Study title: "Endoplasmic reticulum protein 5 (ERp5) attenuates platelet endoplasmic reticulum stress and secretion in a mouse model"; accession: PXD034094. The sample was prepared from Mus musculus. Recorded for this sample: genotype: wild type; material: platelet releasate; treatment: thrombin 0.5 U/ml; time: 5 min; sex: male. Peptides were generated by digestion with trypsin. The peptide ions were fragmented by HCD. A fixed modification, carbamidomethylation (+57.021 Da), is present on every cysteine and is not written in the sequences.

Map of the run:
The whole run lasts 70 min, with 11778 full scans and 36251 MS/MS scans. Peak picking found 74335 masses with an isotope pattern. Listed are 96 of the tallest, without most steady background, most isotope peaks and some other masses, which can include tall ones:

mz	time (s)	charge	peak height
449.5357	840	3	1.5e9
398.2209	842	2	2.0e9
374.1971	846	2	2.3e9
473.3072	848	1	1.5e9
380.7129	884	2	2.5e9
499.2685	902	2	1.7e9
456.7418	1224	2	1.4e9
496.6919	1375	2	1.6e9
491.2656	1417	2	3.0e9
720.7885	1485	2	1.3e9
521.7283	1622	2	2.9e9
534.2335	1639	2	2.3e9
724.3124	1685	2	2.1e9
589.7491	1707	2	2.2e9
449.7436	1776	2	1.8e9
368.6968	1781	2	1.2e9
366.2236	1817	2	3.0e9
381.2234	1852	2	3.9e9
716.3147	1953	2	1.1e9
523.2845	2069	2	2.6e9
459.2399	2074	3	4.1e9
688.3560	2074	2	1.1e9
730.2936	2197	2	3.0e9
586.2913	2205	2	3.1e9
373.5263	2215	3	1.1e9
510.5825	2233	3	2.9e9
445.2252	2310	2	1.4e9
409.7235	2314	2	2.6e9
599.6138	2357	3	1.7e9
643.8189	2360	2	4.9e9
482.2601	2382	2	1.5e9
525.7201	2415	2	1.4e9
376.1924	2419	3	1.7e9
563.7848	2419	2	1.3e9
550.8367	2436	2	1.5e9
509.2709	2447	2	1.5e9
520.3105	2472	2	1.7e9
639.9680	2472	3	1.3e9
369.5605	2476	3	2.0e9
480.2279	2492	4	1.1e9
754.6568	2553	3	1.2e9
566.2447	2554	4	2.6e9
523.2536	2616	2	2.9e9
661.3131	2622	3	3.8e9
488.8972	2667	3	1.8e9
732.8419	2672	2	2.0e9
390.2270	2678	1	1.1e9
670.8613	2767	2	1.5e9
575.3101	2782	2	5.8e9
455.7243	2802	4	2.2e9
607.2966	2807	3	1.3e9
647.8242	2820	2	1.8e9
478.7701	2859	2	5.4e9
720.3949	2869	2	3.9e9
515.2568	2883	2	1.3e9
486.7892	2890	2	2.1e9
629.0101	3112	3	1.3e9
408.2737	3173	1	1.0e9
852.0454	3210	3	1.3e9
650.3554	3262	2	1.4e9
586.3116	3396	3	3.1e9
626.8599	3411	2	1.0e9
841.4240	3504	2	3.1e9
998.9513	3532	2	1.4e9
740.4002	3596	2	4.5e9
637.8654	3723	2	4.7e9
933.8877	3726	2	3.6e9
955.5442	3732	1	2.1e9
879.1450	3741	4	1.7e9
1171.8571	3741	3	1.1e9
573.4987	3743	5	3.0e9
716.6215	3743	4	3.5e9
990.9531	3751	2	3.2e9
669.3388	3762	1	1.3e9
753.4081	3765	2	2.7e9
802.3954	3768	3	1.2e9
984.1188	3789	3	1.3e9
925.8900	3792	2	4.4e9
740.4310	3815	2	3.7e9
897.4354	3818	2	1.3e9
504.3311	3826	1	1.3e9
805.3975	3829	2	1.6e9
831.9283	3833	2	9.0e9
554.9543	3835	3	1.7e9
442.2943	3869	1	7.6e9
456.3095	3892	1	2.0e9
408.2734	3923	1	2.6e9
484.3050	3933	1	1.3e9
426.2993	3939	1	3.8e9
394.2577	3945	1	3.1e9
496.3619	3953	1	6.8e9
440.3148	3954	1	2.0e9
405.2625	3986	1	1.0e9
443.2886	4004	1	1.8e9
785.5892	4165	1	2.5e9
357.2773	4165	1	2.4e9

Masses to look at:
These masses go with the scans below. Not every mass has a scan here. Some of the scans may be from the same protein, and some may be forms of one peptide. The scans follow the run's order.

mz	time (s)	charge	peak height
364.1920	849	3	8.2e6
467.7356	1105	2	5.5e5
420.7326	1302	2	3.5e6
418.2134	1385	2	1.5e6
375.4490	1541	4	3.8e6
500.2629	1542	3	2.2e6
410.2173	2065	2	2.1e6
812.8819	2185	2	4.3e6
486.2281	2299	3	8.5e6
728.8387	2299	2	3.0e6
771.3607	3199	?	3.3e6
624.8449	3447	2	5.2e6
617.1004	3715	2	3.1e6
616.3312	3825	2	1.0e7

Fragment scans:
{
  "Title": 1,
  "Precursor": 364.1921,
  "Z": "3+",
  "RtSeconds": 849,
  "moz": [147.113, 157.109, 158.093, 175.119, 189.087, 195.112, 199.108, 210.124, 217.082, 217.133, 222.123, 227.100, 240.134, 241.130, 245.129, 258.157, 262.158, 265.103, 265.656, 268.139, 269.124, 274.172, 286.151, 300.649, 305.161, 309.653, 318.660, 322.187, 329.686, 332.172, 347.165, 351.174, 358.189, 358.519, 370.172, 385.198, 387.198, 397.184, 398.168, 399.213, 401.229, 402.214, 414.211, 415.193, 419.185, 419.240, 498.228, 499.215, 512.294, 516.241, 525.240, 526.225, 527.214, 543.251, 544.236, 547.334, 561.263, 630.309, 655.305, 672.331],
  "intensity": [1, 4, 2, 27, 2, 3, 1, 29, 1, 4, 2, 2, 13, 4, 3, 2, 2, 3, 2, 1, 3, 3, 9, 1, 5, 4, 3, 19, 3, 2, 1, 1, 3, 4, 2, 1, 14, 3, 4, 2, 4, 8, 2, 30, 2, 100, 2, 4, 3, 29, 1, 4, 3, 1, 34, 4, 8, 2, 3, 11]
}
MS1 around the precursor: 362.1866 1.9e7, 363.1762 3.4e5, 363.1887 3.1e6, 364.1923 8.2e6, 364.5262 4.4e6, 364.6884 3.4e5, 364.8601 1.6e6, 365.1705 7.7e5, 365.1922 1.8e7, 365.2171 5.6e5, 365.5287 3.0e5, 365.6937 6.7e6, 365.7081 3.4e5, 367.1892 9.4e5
Top hit: REEEKPFR 99%
Identified fragments: 175.119 = y1 | 322.187 = y2 | 419.240 = y3 | 210.124 = y3 2+ | 547.334 = y4 | 274.172 = y4 2+ | 286.151 = b2 | 415.193 = b3 | 544.236 = b4 | 672.331 = b5 | 385.198 = b6 2+ | 157.109 = y1-H2O | 158.093 = y1-NH3 | 305.161 = y2-NH3 | 401.229 = y3-H2O | 402.214 = y3-NH3 | 265.656 = y4-NH3 2+ | 329.686 = y5-H2O 2+ | 268.139 = b2-H2O | 269.124 = b2-NH3 | 397.184 = b3-H2O | 398.168 = b3-NH3 | 526.225 = b4-H2O | 527.214 = b4-NH3 | 655.305 = b5-NH3 | 258.157 = a2 | 387.198 = a3 | 516.241 = a4 | 358.189 = parent-H2O 3+ | 358.519 = parent-NH3 3+ | 217.133 = internal-PF-CO | 245.129 = internal-PF

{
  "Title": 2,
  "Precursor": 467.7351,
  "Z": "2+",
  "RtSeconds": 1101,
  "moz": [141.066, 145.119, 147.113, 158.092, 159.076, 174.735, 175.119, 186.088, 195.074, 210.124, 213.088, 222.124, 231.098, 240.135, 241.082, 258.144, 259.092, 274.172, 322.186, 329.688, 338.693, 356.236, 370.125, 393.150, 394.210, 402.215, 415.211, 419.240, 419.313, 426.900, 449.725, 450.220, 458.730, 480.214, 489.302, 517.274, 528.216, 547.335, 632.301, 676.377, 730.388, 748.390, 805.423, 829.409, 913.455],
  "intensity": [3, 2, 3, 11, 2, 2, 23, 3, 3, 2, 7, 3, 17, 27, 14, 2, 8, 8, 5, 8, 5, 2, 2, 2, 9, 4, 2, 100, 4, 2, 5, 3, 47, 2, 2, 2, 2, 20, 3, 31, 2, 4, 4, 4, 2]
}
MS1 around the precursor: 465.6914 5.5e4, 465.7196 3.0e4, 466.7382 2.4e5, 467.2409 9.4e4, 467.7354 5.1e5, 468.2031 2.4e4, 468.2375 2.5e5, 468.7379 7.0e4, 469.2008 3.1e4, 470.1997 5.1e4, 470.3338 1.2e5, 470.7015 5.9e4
Against scan 1, the neutral mass is about 156.10 Da lighter. The peaks in common include scan 1's y1, y2, y3, y4 and y4 2+. Shifted by that mass: that scan's b3 to 259.092 (b2 here).
Top hit: EEEKPFR 99%
Identified fragments: 175.119 = y1 | 322.186 = y2 | 419.240 = y3 | 547.335 = y4 | 274.172 = y4 2+ | 676.377 = y5 | 338.693 = y5 2+ | 805.423 = y6 | 259.092 = b2 | 158.092 = y1-NH3 | 402.215 = y3-NH3 | 329.688 = y5-H2O 2+ | 394.210 = y6-H2O 2+ | 241.082 = b2-H2O | 370.125 = b3-H2O | 231.098 = a2 | 458.730 = parent-H2O 2+ | 240.135 = internal-EK-H2O | 258.144 = internal-EK

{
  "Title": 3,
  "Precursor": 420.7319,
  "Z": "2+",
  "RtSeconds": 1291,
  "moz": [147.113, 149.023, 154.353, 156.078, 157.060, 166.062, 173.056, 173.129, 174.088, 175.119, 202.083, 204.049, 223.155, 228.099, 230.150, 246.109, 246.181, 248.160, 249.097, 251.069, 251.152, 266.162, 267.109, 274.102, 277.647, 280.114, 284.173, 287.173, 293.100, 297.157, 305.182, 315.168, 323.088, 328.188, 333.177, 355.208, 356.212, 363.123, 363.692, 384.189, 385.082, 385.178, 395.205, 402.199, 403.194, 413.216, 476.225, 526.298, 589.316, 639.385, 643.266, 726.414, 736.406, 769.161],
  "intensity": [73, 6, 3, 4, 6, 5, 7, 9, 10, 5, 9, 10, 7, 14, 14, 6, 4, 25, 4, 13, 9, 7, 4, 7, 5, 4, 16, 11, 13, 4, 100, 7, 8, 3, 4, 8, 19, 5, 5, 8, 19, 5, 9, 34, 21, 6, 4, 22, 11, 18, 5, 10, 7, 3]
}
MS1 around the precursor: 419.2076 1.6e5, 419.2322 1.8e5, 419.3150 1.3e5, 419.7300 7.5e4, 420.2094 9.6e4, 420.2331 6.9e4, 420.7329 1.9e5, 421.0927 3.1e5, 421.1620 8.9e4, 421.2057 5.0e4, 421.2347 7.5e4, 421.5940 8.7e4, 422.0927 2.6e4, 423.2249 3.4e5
Top hit: NSLLEHK 99%
Identified fragments: 147.113 = y1 | 284.173 = y2 | 413.216 = y3 | 526.298 = y4 | 639.385 = y5 | 726.414 = y6 | 202.083 = b2 | 315.168 = b3 | 266.162 = y2-H2O | 395.205 = y3-H2O | 297.157 = b3-H2O | 174.088 = a2 | 287.173 = a3

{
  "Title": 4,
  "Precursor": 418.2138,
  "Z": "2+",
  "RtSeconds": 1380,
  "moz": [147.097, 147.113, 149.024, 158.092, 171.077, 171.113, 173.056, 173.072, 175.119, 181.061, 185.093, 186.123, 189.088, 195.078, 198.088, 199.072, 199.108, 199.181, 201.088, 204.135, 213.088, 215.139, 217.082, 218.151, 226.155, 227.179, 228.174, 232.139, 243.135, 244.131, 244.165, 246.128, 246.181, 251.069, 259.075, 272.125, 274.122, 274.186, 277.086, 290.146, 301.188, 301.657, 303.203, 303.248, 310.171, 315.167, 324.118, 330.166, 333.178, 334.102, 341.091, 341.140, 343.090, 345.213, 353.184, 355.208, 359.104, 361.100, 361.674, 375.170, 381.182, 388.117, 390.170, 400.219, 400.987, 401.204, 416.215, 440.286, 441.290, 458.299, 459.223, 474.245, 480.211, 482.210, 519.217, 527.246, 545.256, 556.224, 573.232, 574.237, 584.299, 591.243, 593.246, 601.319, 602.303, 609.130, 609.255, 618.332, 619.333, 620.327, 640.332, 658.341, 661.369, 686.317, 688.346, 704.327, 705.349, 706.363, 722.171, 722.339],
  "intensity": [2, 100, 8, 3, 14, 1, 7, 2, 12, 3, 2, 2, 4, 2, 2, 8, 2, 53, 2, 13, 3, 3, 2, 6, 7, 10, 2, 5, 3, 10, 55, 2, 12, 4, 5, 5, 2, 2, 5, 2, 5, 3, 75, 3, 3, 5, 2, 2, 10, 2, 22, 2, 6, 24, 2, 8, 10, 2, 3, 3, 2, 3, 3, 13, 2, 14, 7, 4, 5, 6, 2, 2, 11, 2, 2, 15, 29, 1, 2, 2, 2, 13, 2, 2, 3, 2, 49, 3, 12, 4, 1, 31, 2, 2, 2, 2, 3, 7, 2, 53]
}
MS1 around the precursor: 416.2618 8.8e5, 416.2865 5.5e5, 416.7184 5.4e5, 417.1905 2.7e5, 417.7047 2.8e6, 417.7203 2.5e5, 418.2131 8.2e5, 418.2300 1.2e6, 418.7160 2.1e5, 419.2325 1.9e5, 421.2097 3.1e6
Top hit: ILEM[Oxidation]EGK 99%
Identified fragments: 147.113 = y1 | 204.135 = y2 | 333.178 = y3 | 480.211 = y4 | 609.255 = y5 | 722.339 = y6 | 361.674 = y6 2+ | 227.179 = b2 | 186.123 = y2-H2O | 315.167 = y3-H2O | 416.215 = y4-CH4SO | 545.256 = y5-CH4SO | 591.243 = y5-H2O | 658.341 = y6-CH4SO | 704.327 = y6-H2O | 199.181 = a2 | 390.170 = internal-LEM[Oxidation]

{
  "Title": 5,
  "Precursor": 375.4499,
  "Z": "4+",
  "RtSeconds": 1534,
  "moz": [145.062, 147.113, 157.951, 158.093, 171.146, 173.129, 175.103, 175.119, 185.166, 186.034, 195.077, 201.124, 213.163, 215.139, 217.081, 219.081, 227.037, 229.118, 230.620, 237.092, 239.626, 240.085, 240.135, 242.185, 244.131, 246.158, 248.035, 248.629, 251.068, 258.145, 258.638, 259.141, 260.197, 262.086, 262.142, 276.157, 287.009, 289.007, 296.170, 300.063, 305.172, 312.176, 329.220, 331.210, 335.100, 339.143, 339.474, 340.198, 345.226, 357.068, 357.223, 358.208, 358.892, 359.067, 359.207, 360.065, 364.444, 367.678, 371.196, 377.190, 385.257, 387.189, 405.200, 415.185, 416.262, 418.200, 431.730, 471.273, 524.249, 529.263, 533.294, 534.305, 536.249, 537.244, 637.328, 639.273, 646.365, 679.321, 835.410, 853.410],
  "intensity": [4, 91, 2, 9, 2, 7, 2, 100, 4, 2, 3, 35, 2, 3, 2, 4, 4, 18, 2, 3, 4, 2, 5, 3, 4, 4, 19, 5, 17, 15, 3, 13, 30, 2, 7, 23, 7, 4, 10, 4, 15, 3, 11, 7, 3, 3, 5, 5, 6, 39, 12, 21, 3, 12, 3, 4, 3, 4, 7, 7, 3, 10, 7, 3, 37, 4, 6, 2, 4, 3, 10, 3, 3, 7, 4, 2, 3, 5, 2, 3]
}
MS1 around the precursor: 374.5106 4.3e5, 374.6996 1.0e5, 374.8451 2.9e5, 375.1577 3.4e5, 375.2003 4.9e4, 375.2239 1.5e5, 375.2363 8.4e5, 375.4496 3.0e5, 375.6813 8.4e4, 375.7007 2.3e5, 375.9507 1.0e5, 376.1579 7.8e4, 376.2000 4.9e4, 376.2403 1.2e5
Top hit: HKEELDTLKEEK 99%
Identified fragments: 147.113 = y1 | 276.157 = y2 | 405.200 = y3 | 533.294 = y4 | 431.730 = y7 2+ | 524.249 = b4 | 637.328 = b5 | 853.410 = b7 | 258.145 = y2-H2O | 387.189 = y3-H2O | 258.638 = y4-NH3 2+ | 377.190 = b3-H2O | 367.678 = b6-H2O 2+ | 835.410 = b7-H2O | 418.200 = b7-H2O 2+ | 371.196 = parent-NH3 4+

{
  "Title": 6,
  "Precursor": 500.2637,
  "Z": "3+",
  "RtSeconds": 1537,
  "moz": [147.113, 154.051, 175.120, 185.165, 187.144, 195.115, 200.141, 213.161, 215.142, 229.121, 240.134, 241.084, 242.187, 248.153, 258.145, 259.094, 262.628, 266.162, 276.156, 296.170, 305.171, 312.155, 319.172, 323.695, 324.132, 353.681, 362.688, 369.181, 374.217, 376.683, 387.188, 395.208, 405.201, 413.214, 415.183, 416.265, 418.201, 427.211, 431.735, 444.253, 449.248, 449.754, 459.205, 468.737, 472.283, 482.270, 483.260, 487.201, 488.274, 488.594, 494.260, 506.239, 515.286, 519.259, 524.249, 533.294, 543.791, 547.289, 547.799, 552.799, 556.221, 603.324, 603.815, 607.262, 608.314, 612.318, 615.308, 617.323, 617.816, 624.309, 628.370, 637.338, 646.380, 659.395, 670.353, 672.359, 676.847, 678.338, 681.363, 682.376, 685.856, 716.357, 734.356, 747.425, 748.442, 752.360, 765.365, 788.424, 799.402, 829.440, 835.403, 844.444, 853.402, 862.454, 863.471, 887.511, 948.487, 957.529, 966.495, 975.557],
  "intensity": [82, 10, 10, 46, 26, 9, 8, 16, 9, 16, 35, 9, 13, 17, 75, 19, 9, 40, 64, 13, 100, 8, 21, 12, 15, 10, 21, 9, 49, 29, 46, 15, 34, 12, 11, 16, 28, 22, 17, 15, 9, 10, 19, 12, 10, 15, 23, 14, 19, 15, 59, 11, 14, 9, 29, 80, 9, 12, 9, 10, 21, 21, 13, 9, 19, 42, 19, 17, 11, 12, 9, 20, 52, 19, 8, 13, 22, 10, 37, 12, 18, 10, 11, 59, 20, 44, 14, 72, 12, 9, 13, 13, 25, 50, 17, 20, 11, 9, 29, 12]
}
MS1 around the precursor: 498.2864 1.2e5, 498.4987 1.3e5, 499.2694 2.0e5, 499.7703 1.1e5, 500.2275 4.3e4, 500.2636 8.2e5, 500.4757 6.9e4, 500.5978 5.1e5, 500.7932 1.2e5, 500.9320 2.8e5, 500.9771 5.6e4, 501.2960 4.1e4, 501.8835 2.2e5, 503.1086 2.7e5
The same neutral mass as scan 5, in a different charge state and at about the same time. The peaks in common include scan 5's b4, b5, b7, y1, y2, y3, y4 and y7 2+.
Top hit: HKEELDTLKEEK 99%
Identified fragments: 147.113 = y1 | 276.156 = y2 | 405.201 = y3 | 533.294 = y4 | 646.380 = y5 | 323.695 = y5 2+ | 747.425 = y6 | 374.217 = y6 2+ | 862.454 = y7 | 431.735 = y7 2+ | 975.557 = y8 | 488.274 = y8 2+ | 552.799 = y9 2+ | 617.323 = y10 2+ | 681.363 = y11 2+ | 266.162 = b2 | 395.208 = b3 | 524.249 = b4 | 262.628 = b4 2+ | 637.338 = b5 | 319.172 = b5 2+ | 752.360 = b6 | 376.683 = b6 2+ | 853.402 = b7 | 427.211 = b7 2+ | 966.495 = b8 | 547.799 = b9 2+ | 612.318 = b10 2+ | 676.847 = b11 2+ | 258.145 = y2-H2O | 387.188 = y3-H2O | 515.286 = y4-H2O | 628.370 = y5-H2O | 844.444 = y7-H2O | 957.529 = y8-H2O | 543.791 = y9-H2O 2+ | 608.314 = y10-H2O 2+ | 672.359 = y11-H2O 2+ | 248.153 = b2-H2O | 506.239 = b4-H2O | 734.356 = b6-H2O | 835.403 = b7-H2O | 418.201 = b7-H2O 2+ | 948.487 = b8-H2O | 603.324 = b10-H2O 2+ | 603.815 = b10-NH3 2+ | 494.260 = parent-H2O 3+ | 187.144 = internal-TL-CO | 215.142 = internal-TL | 229.121 = internal-LD | 241.084 = internal-EE-H2O | 242.187 = internal-LK | 259.094 = internal-EE

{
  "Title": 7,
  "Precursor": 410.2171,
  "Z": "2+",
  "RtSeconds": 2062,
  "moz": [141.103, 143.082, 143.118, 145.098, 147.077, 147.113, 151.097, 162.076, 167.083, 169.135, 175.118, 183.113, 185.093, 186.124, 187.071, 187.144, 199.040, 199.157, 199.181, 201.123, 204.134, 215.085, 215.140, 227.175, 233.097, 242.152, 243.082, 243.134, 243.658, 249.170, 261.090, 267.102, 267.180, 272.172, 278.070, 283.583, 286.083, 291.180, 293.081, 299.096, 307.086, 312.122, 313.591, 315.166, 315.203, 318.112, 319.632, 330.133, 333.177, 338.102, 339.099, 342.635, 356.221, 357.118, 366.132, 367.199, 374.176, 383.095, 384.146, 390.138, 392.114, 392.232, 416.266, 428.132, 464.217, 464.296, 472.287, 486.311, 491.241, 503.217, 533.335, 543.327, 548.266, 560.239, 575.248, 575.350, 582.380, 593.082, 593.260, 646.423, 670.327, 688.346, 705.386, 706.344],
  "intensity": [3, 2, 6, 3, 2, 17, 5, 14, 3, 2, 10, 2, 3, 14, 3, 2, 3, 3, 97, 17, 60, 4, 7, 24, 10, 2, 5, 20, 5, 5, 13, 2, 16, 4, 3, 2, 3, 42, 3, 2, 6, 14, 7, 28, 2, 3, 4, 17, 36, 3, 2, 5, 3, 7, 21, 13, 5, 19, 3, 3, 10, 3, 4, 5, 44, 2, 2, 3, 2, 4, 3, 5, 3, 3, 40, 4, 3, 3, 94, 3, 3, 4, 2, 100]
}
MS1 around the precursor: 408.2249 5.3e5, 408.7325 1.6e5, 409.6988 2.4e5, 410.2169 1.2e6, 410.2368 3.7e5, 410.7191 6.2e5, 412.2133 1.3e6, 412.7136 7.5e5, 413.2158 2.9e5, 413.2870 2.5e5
Against scan 4, this peptide measures about 15.99 Da lighter. Recurring here: scan 4's b2, y1, y2 and y3. Moved by the same mass: scan 4's y4 to 464.217, y5 to 593.260, y6 to 706.344.
Top hit: ILEMEGK 99%
Identified fragments: 147.113 = y1 | 204.134 = y2 | 333.177 = y3 | 464.217 = y4 | 593.260 = y5 | 706.344 = y6 | 227.175 = b2 | 356.221 = b3 | 186.124 = y2-H2O | 315.166 = y3-H2O | 575.248 = y5-H2O | 199.181 = a2 | 187.071 = internal-EG | 215.140 = internal-LE-CO | 233.097 = internal-EM-CO | 243.082 = internal-EM-H2O | 243.134 = internal-LE | 261.090 = internal-EM | 318.112 = internal-MEG | 374.176 = internal-LEM | 503.217 = internal-LEME

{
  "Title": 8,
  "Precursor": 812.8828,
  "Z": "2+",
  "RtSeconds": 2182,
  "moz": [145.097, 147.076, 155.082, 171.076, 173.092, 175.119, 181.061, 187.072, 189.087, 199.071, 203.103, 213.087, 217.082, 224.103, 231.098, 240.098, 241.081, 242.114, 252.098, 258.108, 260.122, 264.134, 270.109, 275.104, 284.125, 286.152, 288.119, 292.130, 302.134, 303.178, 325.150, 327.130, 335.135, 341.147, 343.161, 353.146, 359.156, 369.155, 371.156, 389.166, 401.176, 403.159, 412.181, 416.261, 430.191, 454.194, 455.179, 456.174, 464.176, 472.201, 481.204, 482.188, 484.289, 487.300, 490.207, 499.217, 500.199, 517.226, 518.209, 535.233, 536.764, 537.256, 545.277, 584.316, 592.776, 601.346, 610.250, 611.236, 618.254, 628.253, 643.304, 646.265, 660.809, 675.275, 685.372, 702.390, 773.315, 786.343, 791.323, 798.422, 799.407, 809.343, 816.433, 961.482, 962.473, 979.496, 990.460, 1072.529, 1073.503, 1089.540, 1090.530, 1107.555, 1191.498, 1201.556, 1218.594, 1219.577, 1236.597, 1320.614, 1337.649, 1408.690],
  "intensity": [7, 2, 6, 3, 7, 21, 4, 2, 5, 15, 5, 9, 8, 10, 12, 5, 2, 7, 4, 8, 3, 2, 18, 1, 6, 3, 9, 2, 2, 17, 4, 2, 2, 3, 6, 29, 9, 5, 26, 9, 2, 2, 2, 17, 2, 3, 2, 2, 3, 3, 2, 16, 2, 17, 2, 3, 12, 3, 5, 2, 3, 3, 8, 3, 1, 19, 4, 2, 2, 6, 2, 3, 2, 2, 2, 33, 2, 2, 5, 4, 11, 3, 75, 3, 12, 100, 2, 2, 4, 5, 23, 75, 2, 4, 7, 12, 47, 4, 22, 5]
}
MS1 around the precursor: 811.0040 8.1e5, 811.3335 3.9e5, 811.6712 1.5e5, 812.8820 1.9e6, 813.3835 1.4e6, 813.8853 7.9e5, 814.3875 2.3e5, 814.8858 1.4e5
Top hit: ESATEQYNTNALQR 99%
Identified fragments: 175.119 = y1 | 303.178 = y2 | 416.261 = y3 | 487.300 = y4 | 601.346 = y5 | 702.390 = y6 | 816.433 = y7 | 979.496 = y8 | 1107.555 = y9 | 1236.597 = y10 | 1337.649 = y11 | 1408.690 = y12 | 217.082 = b2 | 288.119 = b3 | 389.166 = b4 | 518.209 = b5 | 646.265 = b6 | 286.152 = y2-NH3 | 584.316 = y5-NH3 | 798.422 = y7-H2O | 799.407 = y7-NH3 | 961.482 = y8-H2O | 962.473 = y8-NH3 | 1089.540 = y9-H2O | 1090.530 = y9-NH3 | 545.277 = y9-H2O 2+ | 1218.594 = y10-H2O | 1219.577 = y10-NH3 | 1320.614 = y11-NH3 | 660.809 = y11-NH3 2+ | 199.071 = b2-H2O | 270.109 = b3-H2O | 371.156 = b4-H2O | 500.199 = b5-H2O | 628.253 = b6-H2O | 791.323 = b7-H2O | 1191.498 = b11-H2O | 189.087 = a2 | 260.122 = a3 | 145.097 = internal-AT-CO | 155.082 = internal-AT-H2O | 173.092 = internal-AT | 203.103 = internal-TE-CO | 213.087 = internal-TE-H2O | 231.098 = internal-TE | 240.098 = internal-EQ-H2O | 258.108 = internal-EQ | 264.134 = internal-QY-CO | 284.125 = internal-ATE-H2O | 292.130 = internal-QY | 302.134 = internal-ATE | 341.147 = internal-TEQ-H2O | 359.156 = internal-TEQ | 401.176 = internal-NTNA | 430.191 = internal-ATEQ

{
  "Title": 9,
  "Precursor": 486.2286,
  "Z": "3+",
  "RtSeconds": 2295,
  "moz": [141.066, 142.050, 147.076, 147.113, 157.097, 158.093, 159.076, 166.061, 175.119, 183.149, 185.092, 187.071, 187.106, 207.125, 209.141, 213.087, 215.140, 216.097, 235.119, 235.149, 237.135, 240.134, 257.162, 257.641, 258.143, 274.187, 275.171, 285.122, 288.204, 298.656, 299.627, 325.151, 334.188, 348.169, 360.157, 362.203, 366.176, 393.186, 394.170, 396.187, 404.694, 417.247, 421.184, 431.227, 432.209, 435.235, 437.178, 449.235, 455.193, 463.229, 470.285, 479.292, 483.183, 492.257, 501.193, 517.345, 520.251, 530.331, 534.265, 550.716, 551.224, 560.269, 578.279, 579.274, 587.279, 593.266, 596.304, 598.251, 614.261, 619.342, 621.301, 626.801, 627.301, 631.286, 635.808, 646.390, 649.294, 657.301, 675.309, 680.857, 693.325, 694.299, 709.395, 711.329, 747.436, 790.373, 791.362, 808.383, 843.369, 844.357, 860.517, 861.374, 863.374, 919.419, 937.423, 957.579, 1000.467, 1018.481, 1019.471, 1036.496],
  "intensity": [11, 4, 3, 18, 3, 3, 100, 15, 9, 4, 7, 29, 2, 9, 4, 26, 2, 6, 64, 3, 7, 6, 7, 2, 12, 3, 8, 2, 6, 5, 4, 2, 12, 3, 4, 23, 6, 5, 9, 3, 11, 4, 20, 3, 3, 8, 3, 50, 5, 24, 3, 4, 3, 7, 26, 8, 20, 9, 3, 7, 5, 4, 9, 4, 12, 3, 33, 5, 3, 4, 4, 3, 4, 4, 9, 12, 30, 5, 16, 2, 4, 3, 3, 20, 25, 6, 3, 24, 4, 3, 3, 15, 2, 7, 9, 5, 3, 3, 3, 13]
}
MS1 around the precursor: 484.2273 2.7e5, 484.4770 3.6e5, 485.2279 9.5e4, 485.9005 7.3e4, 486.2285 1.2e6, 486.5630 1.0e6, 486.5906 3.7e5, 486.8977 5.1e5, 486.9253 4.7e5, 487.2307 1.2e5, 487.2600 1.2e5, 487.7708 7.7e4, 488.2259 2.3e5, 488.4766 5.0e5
Top hit: DAPHVEPDFSSQK 99%
Identified fragments: 147.113 = y1 | 275.171 = y2 | 362.203 = y3 | 449.235 = y4 | 596.304 = y5 | 298.656 = y5 2+ | 711.329 = y6 | 808.383 = y7 | 404.694 = y7 2+ | 937.423 = y8 | 1036.496 = y9 | 587.279 = y10 2+ | 635.808 = y11 2+ | 187.071 = b2 | 421.184 = b4 | 520.251 = b5 | 649.294 = b6 | 325.151 = b6 2+ | 861.374 = b8 | 257.162 = y2-H2O | 258.143 = y2-NH3 | 431.227 = y4-H2O | 432.209 = y4-NH3 | 579.274 = y5-NH3 | 693.325 = y6-H2O | 694.299 = y6-NH3 | 790.373 = y7-H2O | 791.362 = y7-NH3 | 919.419 = y8-H2O | 1018.481 = y9-H2O | 1019.471 = y9-NH3 | 578.279 = y10-H2O 2+ | 626.801 = y11-H2O 2+ | 631.286 = b6-H2O | 843.369 = b8-H2O | 159.076 = a2 | 393.186 = a4 | 492.257 = a5 | 621.301 = a6 | 185.092 = internal-PD-CO | 207.125 = internal-PH-CO | 209.141 = internal-HV-CO | 213.087 = internal-PD | 216.097 = internal-SQ | 235.119 = internal-PH | 237.135 = internal-HV | 334.188 = internal-PHV | 348.169 = internal-HVE-H2O | 360.157 = internal-PDF | 366.176 = internal-HVE | 463.229 = internal-PHVE | 675.309 = internal-PHVEPD | 627.301 = y11-H2O 2+ 13C

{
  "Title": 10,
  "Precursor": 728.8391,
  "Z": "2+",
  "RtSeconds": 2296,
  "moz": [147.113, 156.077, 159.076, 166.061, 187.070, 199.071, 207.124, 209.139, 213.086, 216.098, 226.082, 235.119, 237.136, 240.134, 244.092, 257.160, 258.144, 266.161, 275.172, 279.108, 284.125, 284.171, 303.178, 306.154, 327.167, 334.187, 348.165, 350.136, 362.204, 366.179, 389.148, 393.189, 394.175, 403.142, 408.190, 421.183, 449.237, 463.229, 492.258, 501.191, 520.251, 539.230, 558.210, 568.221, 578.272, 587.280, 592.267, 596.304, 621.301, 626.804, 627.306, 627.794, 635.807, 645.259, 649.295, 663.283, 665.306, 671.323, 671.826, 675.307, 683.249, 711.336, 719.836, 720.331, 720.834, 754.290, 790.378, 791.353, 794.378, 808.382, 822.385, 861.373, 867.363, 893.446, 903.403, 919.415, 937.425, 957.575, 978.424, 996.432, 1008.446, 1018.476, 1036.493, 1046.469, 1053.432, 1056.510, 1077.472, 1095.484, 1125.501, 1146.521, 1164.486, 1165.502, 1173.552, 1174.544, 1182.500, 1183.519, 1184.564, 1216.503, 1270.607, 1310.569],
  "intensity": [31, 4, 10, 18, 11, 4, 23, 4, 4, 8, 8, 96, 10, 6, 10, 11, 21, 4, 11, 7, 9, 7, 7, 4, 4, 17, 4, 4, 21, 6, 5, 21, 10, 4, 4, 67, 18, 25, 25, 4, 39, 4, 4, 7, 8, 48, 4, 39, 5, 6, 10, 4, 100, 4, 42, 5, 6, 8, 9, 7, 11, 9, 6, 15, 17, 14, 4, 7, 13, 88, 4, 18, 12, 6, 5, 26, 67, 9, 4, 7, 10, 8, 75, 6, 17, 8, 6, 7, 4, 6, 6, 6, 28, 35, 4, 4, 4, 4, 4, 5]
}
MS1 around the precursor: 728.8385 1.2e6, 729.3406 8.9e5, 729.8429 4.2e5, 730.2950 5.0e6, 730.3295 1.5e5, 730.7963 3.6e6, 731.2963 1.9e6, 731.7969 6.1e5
The same neutral mass as scan 9, at another charge and at about the same time. Shared peaks include scan 9's y4, y5, y6, y7, y8, y9, y10 2+ and y11 2+.
Top hit: DAPHVEPDFSSQK 99%
Identified fragments: 147.113 = y1 | 275.172 = y2 | 362.204 = y3 | 449.237 = y4 | 596.304 = y5 | 711.336 = y6 | 808.382 = y7 | 937.425 = y8 | 1036.493 = y9 | 1173.552 = y10 | 587.280 = y10 2+ | 1270.607 = y11 | 635.807 = y11 2+ | 671.323 = y12 2+ | 187.070 = b2 | 284.125 = b3 | 421.183 = b4 | 520.251 = b5 | 649.295 = b6 | 861.373 = b8 | 1008.446 = b9 | 1095.484 = b10 | 1182.500 = b11 | 1310.569 = b12 | 257.160 = y2-H2O | 258.144 = y2-NH3 | 790.378 = y7-H2O | 791.353 = y7-NH3 | 919.415 = y8-H2O | 1018.476 = y9-H2O | 578.272 = y10-H2O 2+ | 626.804 = y11-H2O 2+ | 1077.472 = b10-H2O | 539.230 = b10-H2O 2+ | 1164.486 = b11-H2O | 159.076 = a2 | 393.189 = a4 | 492.258 = a5 | 621.301 = a6 | 719.836 = parent-H2O 2+ | 720.331 = parent-NH3 2+ | 207.124 = internal-PH-CO | 209.139 = internal-HV-CO | 213.086 = internal-PD | 216.098 = internal-SQ | 235.119 = internal-PH | 237.136 = internal-HV | 306.154 = internal-APH | 334.187 = internal-PHV | 348.165 = internal-HVE-H2O | 350.136 = internal-DFS | 366.179 = internal-HVE | 463.229 = internal-PHVE | 675.307 = internal-PHVEPD | 671.826 = y12 2+ 13C | 720.834 = parent-NH3 2+ 13C

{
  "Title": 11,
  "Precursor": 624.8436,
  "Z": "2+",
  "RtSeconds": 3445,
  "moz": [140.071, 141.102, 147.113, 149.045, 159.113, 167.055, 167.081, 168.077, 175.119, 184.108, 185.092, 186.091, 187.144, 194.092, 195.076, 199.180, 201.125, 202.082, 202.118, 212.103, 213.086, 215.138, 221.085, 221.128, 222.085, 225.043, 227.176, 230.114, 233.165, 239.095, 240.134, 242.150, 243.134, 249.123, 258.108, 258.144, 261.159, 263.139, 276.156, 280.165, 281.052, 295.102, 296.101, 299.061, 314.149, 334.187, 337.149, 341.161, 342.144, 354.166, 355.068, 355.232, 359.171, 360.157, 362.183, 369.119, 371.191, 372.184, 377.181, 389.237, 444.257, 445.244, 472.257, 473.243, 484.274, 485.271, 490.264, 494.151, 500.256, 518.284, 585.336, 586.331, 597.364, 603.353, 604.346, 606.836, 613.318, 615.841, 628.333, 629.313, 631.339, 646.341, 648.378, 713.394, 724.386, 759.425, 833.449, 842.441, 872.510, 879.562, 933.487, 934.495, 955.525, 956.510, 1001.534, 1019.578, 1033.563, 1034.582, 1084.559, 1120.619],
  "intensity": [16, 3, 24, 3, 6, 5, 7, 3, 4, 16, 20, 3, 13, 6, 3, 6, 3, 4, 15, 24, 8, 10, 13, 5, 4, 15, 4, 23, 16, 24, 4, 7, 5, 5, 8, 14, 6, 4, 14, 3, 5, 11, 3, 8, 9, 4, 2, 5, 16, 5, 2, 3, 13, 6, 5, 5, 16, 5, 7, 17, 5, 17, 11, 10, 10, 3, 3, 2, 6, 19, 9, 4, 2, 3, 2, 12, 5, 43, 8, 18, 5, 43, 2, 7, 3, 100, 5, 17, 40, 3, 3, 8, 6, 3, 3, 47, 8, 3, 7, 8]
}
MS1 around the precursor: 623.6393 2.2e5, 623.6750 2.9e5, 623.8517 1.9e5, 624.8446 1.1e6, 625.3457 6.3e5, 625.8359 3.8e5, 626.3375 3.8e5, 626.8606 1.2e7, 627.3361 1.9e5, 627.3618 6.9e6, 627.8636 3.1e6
Top hit: QTFIIQELEK 99%
Identified fragments: 147.113 = y1 | 276.156 = y2 | 389.237 = y3 | 518.284 = y4 | 646.341 = y5 | 759.425 = y6 | 872.510 = y7 | 1019.578 = y8 | 1120.619 = y9 | 230.114 = b2 | 377.181 = b3 | 490.264 = b4 | 603.353 = b5 | 258.144 = y2-H2O | 628.333 = y5-H2O | 629.313 = y5-NH3 | 212.103 = b2-H2O | 213.086 = b2-NH3 | 359.171 = b3-H2O | 360.157 = b3-NH3 | 472.257 = b4-H2O | 473.243 = b4-NH3 | 585.336 = b5-H2O | 586.331 = b5-NH3 | 713.394 = b6-H2O | 842.441 = b7-H2O | 955.525 = b8-H2O | 956.510 = b8-NH3 | 1084.559 = b9-H2O | 202.118 = a2 | 615.841 = parent-H2O 2+ | 199.180 = internal-II-CO | 215.138 = internal-EL-CO | 221.128 = internal-TF-CO | 227.176 = internal-II | 233.165 = internal-FI-CO | 242.150 = internal-IQ | 243.134 = internal-EL | 249.123 = internal-TF | 258.108 = internal-QE | 261.159 = internal-FI | 355.232 = internal-IIQ | 371.191 = internal-IQE | 484.274 = internal-IIQE

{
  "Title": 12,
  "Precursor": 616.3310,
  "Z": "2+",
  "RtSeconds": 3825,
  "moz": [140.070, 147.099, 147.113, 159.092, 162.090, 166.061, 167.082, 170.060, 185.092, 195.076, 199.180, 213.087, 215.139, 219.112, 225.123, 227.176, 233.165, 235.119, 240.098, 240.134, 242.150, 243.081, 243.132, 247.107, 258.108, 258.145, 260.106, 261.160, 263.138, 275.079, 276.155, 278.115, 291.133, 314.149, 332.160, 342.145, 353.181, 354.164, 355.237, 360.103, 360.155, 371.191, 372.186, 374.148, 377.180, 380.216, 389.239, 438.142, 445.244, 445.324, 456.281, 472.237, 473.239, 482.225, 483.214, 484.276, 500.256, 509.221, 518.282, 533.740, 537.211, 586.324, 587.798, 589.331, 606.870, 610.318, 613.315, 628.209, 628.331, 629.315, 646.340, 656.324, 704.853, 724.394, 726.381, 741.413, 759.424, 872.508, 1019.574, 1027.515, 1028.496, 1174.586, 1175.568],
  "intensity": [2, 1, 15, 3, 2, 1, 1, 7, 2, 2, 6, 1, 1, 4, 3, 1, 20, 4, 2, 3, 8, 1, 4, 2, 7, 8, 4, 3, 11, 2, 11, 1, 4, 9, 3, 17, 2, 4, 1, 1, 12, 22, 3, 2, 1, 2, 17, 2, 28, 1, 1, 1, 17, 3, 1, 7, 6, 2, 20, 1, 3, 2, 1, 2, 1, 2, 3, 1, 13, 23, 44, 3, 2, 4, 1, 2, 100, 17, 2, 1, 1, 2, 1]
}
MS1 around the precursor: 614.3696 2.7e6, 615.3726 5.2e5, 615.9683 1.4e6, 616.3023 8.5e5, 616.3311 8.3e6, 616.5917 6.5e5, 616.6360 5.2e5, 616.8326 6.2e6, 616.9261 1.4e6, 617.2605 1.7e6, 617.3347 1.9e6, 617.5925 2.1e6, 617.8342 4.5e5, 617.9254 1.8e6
Relative to scan 11, the neutral mass is about 17.03 Da lighter. Recurring here: that scan's y1, y2, y3, y4, y5, y6, y7 and y8. Moved by the same mass: that scan's b2 to 213.087, b3 to 360.155, b4 to 473.239, b5 to 586.324.
Top hit: [Gln->pyro-Glu]-QTFIIQELEK 99%
Identified fragments: 147.113 = y1 | 276.155 = y2 | 389.239 = y3 | 518.282 = y4 | 646.340 = y5 | 759.424 = y6 | 380.216 = y6 2+ | 872.508 = y7 | 1019.574 = y8 | 213.087 = b2 | 360.155 = b3 | 473.239 = b4 | 586.324 = b5 | 258.145 = y2-H2O | 628.331 = y5-H2O | 629.315 = y5-NH3 | 741.413 = y6-H2O | 195.076 = b2-H2O | 342.145 = b3-H2O | 185.092 = a2 | 332.160 = a3 | 445.244 = a4 | 199.180 = internal-II-CO | 215.139 = internal-EL-CO | 225.123 = internal-EL-H2O | 227.176 = internal-II | 233.165 = internal-FI-CO | 240.098 = internal-QE-H2O | 242.150 = internal-IQ | 243.132 = internal-EL | 258.108 = internal-QE | 261.160 = internal-FI | 353.181 = internal-IQE-H2O | 355.237 = internal-IIQ | 371.191 = internal-IQE | 484.276 = internal-IIQE

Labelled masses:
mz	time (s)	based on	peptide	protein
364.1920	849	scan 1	REEEKPFR	Angpt1
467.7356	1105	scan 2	EEEKPFR	Angpt1
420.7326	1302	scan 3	NSLLEHK	Angpt1
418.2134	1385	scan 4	ILEM[Oxidation]EGK	Angpt1 (or a close relative)
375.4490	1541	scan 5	HKEELDTLKEEK	Angpt1
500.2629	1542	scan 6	HKEELDTLKEEK	Angpt1
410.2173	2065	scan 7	ILEMEGK	Angpt1 (or a close relative)
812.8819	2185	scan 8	ESATEQYNTNALQR	Angpt1
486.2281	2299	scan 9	DAPHVEPDFSSQK	Angpt1
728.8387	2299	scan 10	DAPHVEPDFSSQK	Angpt1
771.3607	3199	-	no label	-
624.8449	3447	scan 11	QTFIIQELEK	Angpt1
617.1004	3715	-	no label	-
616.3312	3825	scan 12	[Gln->pyro-Glu]-QTFIIQELEK	Angpt1

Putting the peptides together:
- Scans 1, 2, 3, 4, 5, 6, 7, 8, 9, 10, 11 and 12: 8 peptides of Angiopoietin-1 (Angpt1, O08538). These scans cover residues 56-82, 191-216, 226-235 and 277-284 of its 498 residues. 1 of the peptides could also come from a close relative.